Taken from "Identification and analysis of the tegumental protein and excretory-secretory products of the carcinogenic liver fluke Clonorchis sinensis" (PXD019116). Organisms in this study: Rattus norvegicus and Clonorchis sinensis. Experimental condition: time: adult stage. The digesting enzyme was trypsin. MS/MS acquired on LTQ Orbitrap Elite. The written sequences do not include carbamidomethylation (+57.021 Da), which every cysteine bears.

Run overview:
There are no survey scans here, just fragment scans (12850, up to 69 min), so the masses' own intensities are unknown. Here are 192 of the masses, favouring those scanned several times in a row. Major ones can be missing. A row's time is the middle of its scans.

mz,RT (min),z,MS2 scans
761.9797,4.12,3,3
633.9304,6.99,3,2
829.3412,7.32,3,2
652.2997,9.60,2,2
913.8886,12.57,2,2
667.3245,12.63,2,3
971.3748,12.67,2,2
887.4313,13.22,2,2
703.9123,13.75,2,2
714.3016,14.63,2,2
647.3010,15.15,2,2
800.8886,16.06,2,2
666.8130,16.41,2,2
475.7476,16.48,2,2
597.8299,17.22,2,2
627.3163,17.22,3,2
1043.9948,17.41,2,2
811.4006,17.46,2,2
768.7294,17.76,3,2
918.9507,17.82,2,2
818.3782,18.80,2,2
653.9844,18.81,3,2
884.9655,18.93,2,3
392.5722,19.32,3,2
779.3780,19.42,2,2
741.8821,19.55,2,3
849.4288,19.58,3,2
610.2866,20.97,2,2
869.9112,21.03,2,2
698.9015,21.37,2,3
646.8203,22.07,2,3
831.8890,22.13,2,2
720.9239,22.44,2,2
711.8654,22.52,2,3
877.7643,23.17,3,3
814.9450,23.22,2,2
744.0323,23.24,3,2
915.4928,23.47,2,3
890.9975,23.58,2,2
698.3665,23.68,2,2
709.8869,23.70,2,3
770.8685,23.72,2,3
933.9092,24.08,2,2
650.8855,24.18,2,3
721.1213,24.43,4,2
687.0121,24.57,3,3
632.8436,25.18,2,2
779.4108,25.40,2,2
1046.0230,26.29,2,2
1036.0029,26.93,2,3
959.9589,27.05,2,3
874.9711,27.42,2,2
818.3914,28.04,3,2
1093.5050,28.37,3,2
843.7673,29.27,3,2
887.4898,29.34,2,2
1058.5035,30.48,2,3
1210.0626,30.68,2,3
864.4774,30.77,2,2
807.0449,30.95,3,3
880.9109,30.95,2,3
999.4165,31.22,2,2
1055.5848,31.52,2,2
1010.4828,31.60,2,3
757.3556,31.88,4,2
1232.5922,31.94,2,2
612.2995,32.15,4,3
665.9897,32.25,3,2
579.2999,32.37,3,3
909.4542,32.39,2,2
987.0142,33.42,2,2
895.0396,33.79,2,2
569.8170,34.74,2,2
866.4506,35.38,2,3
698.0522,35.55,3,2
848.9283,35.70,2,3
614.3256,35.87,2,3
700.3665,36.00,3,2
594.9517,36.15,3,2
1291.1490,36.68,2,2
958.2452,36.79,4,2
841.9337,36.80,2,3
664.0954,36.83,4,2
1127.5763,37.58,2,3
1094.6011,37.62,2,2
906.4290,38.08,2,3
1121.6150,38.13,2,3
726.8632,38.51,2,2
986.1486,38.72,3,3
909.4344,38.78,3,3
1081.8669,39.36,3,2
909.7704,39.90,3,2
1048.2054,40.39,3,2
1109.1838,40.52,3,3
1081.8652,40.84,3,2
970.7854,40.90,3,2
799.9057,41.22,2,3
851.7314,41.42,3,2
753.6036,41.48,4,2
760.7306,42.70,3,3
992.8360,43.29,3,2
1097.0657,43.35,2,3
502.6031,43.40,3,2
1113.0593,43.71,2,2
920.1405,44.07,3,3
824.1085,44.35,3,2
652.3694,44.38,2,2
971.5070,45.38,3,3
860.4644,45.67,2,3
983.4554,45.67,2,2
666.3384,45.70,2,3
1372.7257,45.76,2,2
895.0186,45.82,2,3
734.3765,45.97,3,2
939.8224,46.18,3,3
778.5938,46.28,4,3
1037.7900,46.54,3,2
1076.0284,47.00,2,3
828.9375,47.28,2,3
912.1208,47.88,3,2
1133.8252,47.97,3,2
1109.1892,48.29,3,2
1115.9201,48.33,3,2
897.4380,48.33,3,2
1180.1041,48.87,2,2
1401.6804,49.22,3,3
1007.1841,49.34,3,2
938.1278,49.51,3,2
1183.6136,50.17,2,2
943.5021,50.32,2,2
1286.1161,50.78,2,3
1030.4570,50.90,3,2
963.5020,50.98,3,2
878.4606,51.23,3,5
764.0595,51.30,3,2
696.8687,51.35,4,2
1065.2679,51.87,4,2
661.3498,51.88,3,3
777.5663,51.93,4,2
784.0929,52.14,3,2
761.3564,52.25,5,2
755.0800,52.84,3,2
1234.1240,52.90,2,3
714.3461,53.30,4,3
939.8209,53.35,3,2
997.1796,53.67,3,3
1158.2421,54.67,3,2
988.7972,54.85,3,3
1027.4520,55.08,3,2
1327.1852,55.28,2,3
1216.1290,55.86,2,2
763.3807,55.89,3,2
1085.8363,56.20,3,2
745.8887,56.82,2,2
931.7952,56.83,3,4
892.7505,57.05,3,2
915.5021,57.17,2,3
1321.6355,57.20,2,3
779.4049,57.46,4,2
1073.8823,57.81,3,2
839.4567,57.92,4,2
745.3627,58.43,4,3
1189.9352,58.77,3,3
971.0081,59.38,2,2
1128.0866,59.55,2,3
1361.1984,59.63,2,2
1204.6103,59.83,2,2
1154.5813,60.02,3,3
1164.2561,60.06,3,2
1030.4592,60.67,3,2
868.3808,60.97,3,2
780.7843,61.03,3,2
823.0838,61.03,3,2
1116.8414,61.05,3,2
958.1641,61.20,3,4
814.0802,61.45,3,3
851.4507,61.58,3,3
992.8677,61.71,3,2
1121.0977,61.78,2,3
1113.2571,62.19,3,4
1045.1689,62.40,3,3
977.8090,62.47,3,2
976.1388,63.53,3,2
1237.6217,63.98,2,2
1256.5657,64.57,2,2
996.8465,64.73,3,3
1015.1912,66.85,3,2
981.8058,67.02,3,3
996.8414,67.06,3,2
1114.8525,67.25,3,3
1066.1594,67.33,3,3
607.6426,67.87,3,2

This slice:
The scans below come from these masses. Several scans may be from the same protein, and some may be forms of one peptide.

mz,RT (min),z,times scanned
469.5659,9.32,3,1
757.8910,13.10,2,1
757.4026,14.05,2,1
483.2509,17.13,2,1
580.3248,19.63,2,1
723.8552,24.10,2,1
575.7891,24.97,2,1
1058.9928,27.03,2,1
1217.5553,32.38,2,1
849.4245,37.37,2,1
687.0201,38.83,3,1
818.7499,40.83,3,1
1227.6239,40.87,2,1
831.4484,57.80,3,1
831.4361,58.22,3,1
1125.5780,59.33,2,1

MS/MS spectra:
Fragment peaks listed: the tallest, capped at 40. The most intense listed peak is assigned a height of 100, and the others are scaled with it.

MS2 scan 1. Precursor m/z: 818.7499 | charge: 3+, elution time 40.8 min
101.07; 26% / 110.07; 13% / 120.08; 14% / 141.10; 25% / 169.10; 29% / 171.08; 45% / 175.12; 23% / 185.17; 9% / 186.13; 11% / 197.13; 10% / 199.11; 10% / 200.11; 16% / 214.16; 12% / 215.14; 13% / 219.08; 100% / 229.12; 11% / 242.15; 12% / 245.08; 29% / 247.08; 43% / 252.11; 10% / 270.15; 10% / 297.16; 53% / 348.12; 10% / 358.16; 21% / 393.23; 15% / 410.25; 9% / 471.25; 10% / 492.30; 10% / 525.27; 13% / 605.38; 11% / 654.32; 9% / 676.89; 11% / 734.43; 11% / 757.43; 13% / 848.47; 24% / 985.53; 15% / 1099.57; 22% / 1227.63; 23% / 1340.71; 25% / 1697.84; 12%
Possible sequences:
1. DMTPAQIDEILQNHNEIVFAR (firm, 99%)
Protein: Sodium/potassium-transporting ATPase subunit alpha (CSKR_105651, A0A8T1LSW4)
Peaks accounted for: Imm-Q 101.07, Imm-H 110.07, Imm-F 120.08, int(PA-CO) 141.10, int(PA) 169.10, y1 175.12, int(TP) 199.11, int(AQ) 200.11, int(QI-CO) 214.16, a2 219.08, int(ID) 229.12, int(QI) 242.15, int(DE) 245.08, b2 247.08, int(NH) 252.11, int(TPA) 270.15, int(PAQ) 297.16, b3 348.12, int(IDE) 358.16, y3 393.23, int(PAQI) 410.25, int(IDEI) 471.25, y4 492.30, int(PAQID) 525.27, y5 605.38, y6 734.43, y7 848.47, y8 985.53, y9 1099.57, y10 1227.63, y11 1340.71, y14 1697.84

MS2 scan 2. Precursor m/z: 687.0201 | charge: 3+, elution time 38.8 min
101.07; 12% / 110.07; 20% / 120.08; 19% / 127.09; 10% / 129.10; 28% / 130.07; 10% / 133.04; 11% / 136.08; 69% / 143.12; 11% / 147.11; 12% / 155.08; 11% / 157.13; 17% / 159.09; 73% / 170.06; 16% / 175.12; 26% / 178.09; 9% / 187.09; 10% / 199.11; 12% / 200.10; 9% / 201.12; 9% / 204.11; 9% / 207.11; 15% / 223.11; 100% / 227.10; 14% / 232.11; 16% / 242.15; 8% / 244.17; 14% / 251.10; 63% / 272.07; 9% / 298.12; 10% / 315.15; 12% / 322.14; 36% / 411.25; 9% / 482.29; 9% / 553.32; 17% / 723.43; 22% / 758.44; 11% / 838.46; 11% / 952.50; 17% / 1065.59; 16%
Possible sequences:
1. SYAVWQCVLNDGLAAHVR (firm, 99%)
Protein: Aminopeptidase (CSKR_109622, A0A8T1MXS2)
Peaks accounted for: Imm-Q 101.07, Imm-H 110.07, Imm-C(cam) 133.04, Imm-Y 136.08, Imm-W 159.09, y1 175.12, a2 223.11, int(GLA) 242.15, b2 251.10, int(WQ) 315.15, b3 322.14, y3 411.25, y4 482.29, y5 553.32, y7 723.43, y8 838.46, y9 952.50, y10 1065.59

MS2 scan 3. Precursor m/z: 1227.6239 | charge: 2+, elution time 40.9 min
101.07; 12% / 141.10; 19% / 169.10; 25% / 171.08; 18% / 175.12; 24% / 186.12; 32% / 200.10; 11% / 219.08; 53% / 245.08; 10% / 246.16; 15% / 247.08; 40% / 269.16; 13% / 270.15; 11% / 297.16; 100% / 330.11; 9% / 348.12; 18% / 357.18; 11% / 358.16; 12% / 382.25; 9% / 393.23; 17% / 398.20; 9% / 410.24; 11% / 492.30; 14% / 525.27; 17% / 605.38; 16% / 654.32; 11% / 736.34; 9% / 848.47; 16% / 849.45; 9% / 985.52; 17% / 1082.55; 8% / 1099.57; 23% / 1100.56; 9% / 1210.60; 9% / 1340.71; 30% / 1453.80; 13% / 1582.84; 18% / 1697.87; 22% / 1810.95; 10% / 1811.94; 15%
The same neutral mass as scan 1, in a different charge state and at about the same time. Shared peaks include scan 1's y3, y4, y5, y7, y8, y9, y11 and y14.
Possible sequences:
1. DMTPAQIDEILQNHNEIVFAR (firm, 99%)
Protein: Sodium/potassium-transporting ATPase subunit alpha (CSKR_105651, A0A8T1LSW4)
Peaks accounted for: Imm-Q 101.07, int(PA-CO) 141.10, int(PA) 169.10, y1 175.12, int(AQ) 200.10, a2 219.08, int(DE) 245.08, y2 246.16, b2 247.08, int(TPA) 270.15, int(PAQ) 297.16, b3-H2O 330.11, b3 348.12, int(QID) 357.18, int(IDE) 358.16, y3 393.23, int(TPAQ) 398.20, int(PAQI) 410.24, y4 492.30, int(PAQID) 525.27, y5 605.38, y7 848.47, y14(2+) 849.45, y8 985.52, y9-NH3 1082.55, y9 1099.57, y10-NH3 1210.60, y11 1340.71, y12 1453.80, y13 1582.84, y14 1697.87, y15 1810.95, y15+i 1811.94

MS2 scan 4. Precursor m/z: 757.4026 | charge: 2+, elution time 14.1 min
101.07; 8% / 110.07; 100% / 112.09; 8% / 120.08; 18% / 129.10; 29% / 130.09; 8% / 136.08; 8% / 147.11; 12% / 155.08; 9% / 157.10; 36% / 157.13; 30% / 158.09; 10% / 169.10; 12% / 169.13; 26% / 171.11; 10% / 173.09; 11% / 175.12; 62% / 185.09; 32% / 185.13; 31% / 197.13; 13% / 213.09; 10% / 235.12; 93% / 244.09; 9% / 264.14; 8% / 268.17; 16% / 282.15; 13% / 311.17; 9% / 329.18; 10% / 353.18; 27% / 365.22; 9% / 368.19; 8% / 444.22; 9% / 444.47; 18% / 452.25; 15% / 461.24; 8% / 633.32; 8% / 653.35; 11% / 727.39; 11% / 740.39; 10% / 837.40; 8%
Possible sequences:
1. LATDPVNGLTADQAK (good, 90%)
Protein: Sodium/potassium-transporting ATPase subunit alpha (CSKR_105651, A0A8T1LSW4)
Peaks accounted for: Imm-Q 101.07, y1-H2O 129.10, y1-NH3 130.09, y1 147.11, a2 157.13, b2 185.13, b3-H2O 268.17, y3-NH3 329.18, y4 461.24, y6 633.32

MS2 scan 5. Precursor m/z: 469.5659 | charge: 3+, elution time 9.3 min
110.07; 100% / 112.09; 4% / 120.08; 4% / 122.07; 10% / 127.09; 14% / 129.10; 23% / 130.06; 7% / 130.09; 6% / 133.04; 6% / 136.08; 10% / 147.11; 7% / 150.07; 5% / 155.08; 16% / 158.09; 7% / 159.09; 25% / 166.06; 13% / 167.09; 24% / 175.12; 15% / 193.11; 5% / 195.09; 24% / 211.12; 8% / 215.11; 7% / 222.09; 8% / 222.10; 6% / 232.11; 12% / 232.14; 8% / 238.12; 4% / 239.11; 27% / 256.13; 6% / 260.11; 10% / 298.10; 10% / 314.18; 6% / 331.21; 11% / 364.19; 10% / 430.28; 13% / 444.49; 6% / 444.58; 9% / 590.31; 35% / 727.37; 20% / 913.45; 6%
Possible sequences:
1. THGPTWHCVVGR (firm, 99%)
Protein: Dynein light chain (CLF_105762, G7YE60)
Peaks accounted for: Imm-H 110.07, Imm-R-NH3 112.09, int(GP-CO) 127.09, Imm-C(cam) 133.04, int(GP) 155.08, y1-NH3 158.09, Imm-W 159.09, int(HG-CO) 167.09, y1 175.12, int(HG) 195.09, a2 211.12, y2-NH3 215.11, int(CV-CO) 232.11, y2 232.14, int(GPT-H2O) 238.12, b2 239.11, int(GPT) 256.13, int(CV) 260.11, int(HC) 298.10, y3-NH3 314.18, y3 331.21, y6(2+) 364.19, y4 430.28, y5 590.31, y6 727.37, y7 913.45

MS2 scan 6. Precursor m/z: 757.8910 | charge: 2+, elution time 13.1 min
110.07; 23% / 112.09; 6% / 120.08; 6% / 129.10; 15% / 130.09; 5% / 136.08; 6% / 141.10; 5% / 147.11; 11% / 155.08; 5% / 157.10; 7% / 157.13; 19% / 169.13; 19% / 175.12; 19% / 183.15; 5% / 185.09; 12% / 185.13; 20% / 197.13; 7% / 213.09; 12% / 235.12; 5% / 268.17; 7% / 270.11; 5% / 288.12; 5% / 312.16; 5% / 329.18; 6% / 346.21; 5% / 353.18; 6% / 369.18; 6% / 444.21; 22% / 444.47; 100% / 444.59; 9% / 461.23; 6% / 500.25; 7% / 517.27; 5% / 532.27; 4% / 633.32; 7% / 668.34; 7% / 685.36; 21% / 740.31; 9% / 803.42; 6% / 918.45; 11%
Compared with scan 4, the neutral mass is about 0.98 Da heavier. Recurring here: scan 4's b2, y1, y4 and y6.
Possible sequences:
1. LATDPVN(deam)GLTADQAK (firm, 98%)
Protein: Sodium/potassium-transporting ATPase subunit alpha (CSKR_105651, A0A8T1LSW4)
Peaks accounted for: y1-H2O 129.10, y1-NH3 130.09, y1 147.11, a2 157.13, b2 185.13, b3-H2O 268.17, int(ATD-H2O) 270.11, int(ATD) 288.12, int(DPV) 312.16, y3-NH3 329.18, y3 346.21, int(PVN(deam)G) 369.18, y4-NH3 444.21, y4 461.23, y5 532.27, y6 633.32, y8 803.42, y9 918.45

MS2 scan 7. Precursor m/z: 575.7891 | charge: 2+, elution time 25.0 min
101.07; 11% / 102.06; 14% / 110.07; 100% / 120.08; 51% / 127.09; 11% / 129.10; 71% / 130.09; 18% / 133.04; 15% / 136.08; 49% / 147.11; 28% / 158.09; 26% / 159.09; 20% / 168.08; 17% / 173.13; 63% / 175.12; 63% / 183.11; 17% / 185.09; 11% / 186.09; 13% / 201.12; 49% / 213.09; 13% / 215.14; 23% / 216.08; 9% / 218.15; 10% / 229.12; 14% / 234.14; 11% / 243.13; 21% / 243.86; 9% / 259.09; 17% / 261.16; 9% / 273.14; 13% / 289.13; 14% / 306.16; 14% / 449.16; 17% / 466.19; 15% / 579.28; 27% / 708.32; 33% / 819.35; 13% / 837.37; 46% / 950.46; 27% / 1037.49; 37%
Possible sequences:
1. ISLEELCMR (firm, 99%)
Protein: a variant or close relative of Sodium/potassium-transporting ATPase subunit alpha (CSKR_105651, A0A8T1LSW4)
Peaks accounted for: Imm-E 102.06, Imm-C(cam) 133.04, y1-NH3 158.09, a2 173.13, y1 175.12, b2-H2O 183.11, b2 201.12, int(LE-CO) 215.14, int(LE) 243.13, int(EE) 259.09, y2-NH3 289.13, y2 306.16, y3-NH3 449.16, y3 466.19, y4 579.28, y5 708.32, y6-H2O 819.35, y6 837.37, y7 950.46, y8 1037.49

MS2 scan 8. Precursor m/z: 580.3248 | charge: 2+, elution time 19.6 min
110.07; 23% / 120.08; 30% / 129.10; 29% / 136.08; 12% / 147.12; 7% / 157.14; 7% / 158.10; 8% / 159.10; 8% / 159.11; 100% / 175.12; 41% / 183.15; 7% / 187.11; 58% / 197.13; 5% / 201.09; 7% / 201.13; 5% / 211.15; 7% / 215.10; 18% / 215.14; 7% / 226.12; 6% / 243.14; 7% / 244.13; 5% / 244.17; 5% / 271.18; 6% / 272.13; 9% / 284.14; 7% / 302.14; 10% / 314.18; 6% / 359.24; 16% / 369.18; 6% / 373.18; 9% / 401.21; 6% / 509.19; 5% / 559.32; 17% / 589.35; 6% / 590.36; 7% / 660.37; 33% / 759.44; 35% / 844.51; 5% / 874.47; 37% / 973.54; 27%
Possible sequences:
1. SVVDVTAEALR (firm, 99%)
Protein: Uncharacterized protein (CSKR_112624, A0A3R7FKK7)
Peaks accounted for: y1-NH3 158.10, a2 159.11, y1 175.12, b2 187.11, int(AE) 201.09, int(VD) 215.10, y2-NH3 271.18, int(TAE) 302.14, int(VVD) 314.18, y3 359.24, int(TAEA) 373.18, b4 401.21, y5 559.32, y6 660.37, y7 759.44, y8 874.47, y9 973.54

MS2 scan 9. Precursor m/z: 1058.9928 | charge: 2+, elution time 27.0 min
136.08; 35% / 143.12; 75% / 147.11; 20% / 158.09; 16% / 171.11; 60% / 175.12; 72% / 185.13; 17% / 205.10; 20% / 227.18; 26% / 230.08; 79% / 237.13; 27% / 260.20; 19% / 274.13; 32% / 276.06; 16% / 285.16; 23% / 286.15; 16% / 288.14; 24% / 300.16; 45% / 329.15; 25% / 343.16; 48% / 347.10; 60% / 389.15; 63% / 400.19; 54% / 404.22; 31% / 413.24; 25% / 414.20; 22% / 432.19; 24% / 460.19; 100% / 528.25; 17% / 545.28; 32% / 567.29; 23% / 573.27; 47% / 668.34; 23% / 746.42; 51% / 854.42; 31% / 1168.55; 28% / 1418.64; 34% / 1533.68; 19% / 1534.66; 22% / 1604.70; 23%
Possible sequences:
1. AVNDLADSYGQEWTYTQR (firm, 99%)
Protein: Sodium/potassium-transporting ATPase subunit alpha (CSKR_105651, A0A8T1LSW4)
Peaks accounted for: Imm-Y 136.08, a2 143.12, y1-NH3 158.09, b2 171.11, y1 175.12, b3 285.16, y2-NH3 286.15, int(DLA) 300.16, int(VND) 329.15, int(NDL) 343.16, b4 400.19, y3 404.22, int(NDLA) 414.20, y4 567.29, y5 668.34, y6 854.42, y9 1168.55, y11 1418.64, y12 1533.68, y13 1604.70

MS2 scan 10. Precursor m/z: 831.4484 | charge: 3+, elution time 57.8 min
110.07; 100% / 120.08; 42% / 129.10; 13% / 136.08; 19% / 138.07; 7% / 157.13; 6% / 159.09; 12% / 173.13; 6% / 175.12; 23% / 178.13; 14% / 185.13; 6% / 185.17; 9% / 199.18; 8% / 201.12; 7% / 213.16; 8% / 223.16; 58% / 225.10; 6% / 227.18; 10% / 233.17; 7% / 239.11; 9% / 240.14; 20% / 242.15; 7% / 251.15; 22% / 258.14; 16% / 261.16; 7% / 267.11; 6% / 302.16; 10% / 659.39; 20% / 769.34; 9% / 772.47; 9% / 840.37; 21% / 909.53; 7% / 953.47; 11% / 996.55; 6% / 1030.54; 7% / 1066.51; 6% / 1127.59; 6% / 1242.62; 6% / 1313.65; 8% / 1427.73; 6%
Possible sequences:
1. HICDSVGAILLADMSHISGLVAGR (firm, 99%)
Protein: Serine hydroxymethyltransferase (CSKR_103418, A0A8T1MHU9)
Peaks accounted for: Imm-H 110.07, int(AI-CO) 157.13, int(IS-CO) 173.13, y1 175.12, int(AI) 185.13, int(LV-CO) 185.17, int(IL-CO) 199.18, int(IS) 201.12, int(LV) 213.16, a2 223.16, int(SH) 225.10, int(IL) 227.18, int(ISG-H2O) 240.14, int(GAI) 242.15, b2 251.15, int(ISG) 258.14, y7 659.39, b7 769.34, y8 772.47, b8 840.37, y9 909.53, b9 953.47, y10 996.55, b10 1066.51, y11 1127.59, y12 1242.62, y13 1313.65

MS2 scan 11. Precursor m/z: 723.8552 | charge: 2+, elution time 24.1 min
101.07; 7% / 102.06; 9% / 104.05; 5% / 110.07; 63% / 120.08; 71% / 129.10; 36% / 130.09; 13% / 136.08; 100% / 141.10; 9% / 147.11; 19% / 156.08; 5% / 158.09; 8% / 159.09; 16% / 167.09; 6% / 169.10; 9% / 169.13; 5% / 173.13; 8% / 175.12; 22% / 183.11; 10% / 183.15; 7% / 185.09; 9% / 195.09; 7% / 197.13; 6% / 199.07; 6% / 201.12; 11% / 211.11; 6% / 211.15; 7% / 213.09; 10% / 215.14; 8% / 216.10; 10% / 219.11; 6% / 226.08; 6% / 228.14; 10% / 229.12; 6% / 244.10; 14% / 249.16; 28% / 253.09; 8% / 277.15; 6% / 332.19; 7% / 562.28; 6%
Possible sequences:
1. YLNEFAFTENAK (tentative, 40%)
Protein: Saposin B-type domain-containing protein (CSKR_109562, A0A8T1MK64), if the peptide is right
Peaks accounted for: Imm-E 102.06, Imm-F 120.08, y1-H2O 129.10, y1-NH3 130.09, Imm-Y 136.08, y1 147.11, y2-NH3 201.12, int(FA) 219.11, int(LN) 228.14, a2 249.16, b2 277.15, y3 332.19, y5 562.28

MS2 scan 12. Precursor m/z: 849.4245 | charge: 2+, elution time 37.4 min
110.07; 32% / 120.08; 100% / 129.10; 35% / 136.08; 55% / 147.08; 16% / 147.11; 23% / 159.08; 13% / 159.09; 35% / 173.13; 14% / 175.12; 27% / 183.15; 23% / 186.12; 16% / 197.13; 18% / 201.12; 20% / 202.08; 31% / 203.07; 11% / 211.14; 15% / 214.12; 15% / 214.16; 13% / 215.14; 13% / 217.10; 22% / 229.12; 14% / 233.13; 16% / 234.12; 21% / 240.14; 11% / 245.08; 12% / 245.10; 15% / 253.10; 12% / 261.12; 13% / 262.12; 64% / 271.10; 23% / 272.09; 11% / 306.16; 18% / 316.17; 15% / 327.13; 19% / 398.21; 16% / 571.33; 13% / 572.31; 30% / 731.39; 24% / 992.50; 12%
Possible sequences:
1. FNVDEVNFPITNMR picked at isotope +2 (fair, 80%)
Protein: Sodium/potassium-transporting ATPase subunit alpha (CSKR_105651, A0A8T1LSW4), if the peptide is right
Peaks accounted for: Imm-F 120.08, y1 175.12, a2 234.12, b2 262.12, y2 306.16, y6 731.39, y8 992.50

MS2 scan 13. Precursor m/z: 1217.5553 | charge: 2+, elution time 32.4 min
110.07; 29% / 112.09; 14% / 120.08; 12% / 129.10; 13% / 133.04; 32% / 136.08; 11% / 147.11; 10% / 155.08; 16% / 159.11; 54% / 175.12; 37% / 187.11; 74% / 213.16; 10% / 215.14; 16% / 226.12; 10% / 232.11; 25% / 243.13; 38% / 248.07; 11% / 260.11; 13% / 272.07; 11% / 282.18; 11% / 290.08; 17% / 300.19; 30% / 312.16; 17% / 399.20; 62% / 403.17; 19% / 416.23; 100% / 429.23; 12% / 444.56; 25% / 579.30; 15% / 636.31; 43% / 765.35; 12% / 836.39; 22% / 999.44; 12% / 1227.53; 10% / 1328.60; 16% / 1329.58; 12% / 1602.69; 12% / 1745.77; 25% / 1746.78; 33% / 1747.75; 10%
Possible sequences:
1. SVLECVGSCLTNNYAEGYPGSR picked at isotope +1 (firm, 98%)
Protein: Serine hydroxymethyltransferase (CSKR_103418, A0A8T1MHU9)
Peaks accounted for: Imm-R-NH3 112.09, Imm-C(cam) 133.04, Imm-Y 136.08, int(PG) 155.08, a2 159.11, y1 175.12, b2 187.11, int(VL) 213.16, int(LT) 215.14, int(CV-CO) 232.11, int(LE) 243.13, int(SC) 248.07, int(CV) 260.11, int(EC-H2O) 272.07, b3-H2O 282.18, int(EC) 290.08, b3 300.19, y4-NH3 399.20, int(LEC) 403.17, y4 416.23, b4 429.23, y5 579.30, y6 636.31, y7 765.35, y8 836.39, y9 999.44, y11 1227.53, y12 1328.60, y16 1745.77, y16+i 1746.78

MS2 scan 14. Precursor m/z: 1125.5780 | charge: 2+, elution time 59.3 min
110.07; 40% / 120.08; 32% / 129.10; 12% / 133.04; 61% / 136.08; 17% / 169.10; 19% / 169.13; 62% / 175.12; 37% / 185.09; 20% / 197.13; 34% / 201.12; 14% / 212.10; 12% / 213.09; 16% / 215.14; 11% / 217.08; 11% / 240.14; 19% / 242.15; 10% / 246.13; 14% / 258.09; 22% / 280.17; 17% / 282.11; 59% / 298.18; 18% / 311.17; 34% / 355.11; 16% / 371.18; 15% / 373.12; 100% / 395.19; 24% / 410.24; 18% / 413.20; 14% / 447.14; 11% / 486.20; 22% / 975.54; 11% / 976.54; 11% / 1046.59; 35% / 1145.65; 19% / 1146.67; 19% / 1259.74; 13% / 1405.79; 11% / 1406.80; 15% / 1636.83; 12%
Possible sequences: unidentified

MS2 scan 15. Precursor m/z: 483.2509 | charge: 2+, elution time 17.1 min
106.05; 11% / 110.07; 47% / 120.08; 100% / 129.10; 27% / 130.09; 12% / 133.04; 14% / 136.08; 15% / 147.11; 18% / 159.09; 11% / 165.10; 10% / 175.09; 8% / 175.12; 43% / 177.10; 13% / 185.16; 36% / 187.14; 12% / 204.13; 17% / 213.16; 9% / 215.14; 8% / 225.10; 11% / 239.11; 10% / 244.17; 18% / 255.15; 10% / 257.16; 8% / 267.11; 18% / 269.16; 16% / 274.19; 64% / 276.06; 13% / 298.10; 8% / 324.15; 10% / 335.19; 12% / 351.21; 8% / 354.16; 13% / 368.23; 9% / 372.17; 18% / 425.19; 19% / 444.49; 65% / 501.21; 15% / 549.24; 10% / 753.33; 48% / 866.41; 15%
Possible sequences:
1. VLGFCDVR (firm, 99%)
Protein: Sodium/potassium-transporting ATPase subunit alpha (CSKR_105651, A0A8T1LSW4)
Peaks accounted for: Imm-F 120.08, Imm-C(cam) 133.04, y1 175.12, a2 185.16, b2 213.16, y2-NH3 257.16, y2 274.19, int(CD) 276.06, y4 549.24, y6 753.33, y7 866.41

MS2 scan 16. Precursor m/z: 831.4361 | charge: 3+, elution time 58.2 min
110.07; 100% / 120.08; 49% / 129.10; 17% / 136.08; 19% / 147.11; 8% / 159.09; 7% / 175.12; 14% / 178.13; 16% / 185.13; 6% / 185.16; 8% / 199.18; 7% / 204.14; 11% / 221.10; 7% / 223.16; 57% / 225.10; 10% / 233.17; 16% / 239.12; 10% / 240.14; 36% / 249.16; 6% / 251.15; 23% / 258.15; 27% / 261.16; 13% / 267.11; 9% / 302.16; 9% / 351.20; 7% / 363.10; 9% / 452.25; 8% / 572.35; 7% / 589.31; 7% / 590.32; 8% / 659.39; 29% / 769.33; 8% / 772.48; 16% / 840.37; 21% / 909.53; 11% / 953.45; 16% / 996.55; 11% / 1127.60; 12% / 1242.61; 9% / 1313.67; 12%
Same precursor as scan 10 and at about the same time. The peaks in common include that scan's y1, y7, y8, y9, y10, y11, y12 and y13.
Possible sequences:
1. HICDSVGAILLADMSHISGLVAGR (firm, 99%)
Protein: Serine hydroxymethyltransferase (CSKR_103418, A0A8T1MHU9)
Peaks accounted for: Imm-H 110.07, y1 175.12, int(AI) 185.13, a2 223.16, int(SH) 225.10, int(ISG-H2O) 240.14, b2 251.15, int(ISG) 258.15, int(CDS) 363.10, y6 572.35, b11(2+) 590.32, y7 659.39, b7 769.33, y8 772.48, b8 840.37, y9 909.53, b9 953.45, y10 996.55, y11 1127.60, y12 1242.61, y13 1313.67

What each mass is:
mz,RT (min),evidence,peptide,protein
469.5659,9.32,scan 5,THGPTWHCVVGR,Dynein light chain (G7YE60)
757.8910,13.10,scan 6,LATDPVN(deam)GLTADQAK,Sodium/potassium-transporting ATPase subunit alpha (A0A8T1LSW4)
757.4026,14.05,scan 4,LATDPVNGLTADQAK,Sodium/potassium-transporting ATPase subunit alpha (A0A8T1LSW4)
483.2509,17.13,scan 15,VLGFCDVR,Sodium/potassium-transporting ATPase subunit alpha (A0A8T1LSW4)
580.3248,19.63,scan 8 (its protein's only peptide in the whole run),SVVDVTAEALR,Uncharacterized protein (A0A3R7FKK7) (rests on one peptide)
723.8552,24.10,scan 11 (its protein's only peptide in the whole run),YLNEFAFTENAK (only a guess),"Saposin B-type domain-containing protein (A0A8T1MK64), if the peptide is right (rests on one peptide)"
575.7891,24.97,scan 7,ISLEELCMR,a variant or close relative of Sodium/potassium-transporting ATPase subunit alpha (A0A8T1LSW4)
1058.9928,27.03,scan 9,AVNDLADSYGQEWTYTQR,Sodium/potassium-transporting ATPase subunit alpha (A0A8T1LSW4)
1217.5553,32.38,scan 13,SVLECVGSCLTNNYAEGYPGSR picked at isotope +1,Serine hydroxymethyltransferase (A0A8T1MHU9)
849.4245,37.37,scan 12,FNVDEVNFPITNMR picked at isotope +2 (uncertain),"Sodium/potassium-transporting ATPase subunit alpha (A0A8T1LSW4), if the peptide is right"
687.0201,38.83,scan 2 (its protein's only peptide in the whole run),SYAVWQCVLNDGLAAHVR,Aminopeptidase (A0A8T1MXS2) (rests on one peptide)
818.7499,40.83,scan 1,DMTPAQIDEILQNHNEIVFAR,Sodium/potassium-transporting ATPase subunit alpha (A0A8T1LSW4)
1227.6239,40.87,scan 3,DMTPAQIDEILQNHNEIVFAR,Sodium/potassium-transporting ATPase subunit alpha (A0A8T1LSW4)
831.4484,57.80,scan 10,HICDSVGAILLADMSHISGLVAGR,Serine hydroxymethyltransferase (A0A8T1MHU9)
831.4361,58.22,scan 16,HICDSVGAILLADMSHISGLVAGR,Serine hydroxymethyltransferase (A0A8T1MHU9)
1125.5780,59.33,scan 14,unknown,-

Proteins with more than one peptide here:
- Scans 1, 3, 4, 6, 7, 9 and 15: 5 peptides of Sodium/potassium-transporting ATPase subunit alpha (CSKR_105651, A0A8T1LSW4) or of its close relatives. Scan 12 may belong here too.
- Scans 10, 13 and 16: 2 peptides of Serine hydroxymethyltransferase (CSKR_103418, A0A8T1MHU9). These scans cover residues 59-80 and 222-245 of its 497 residues.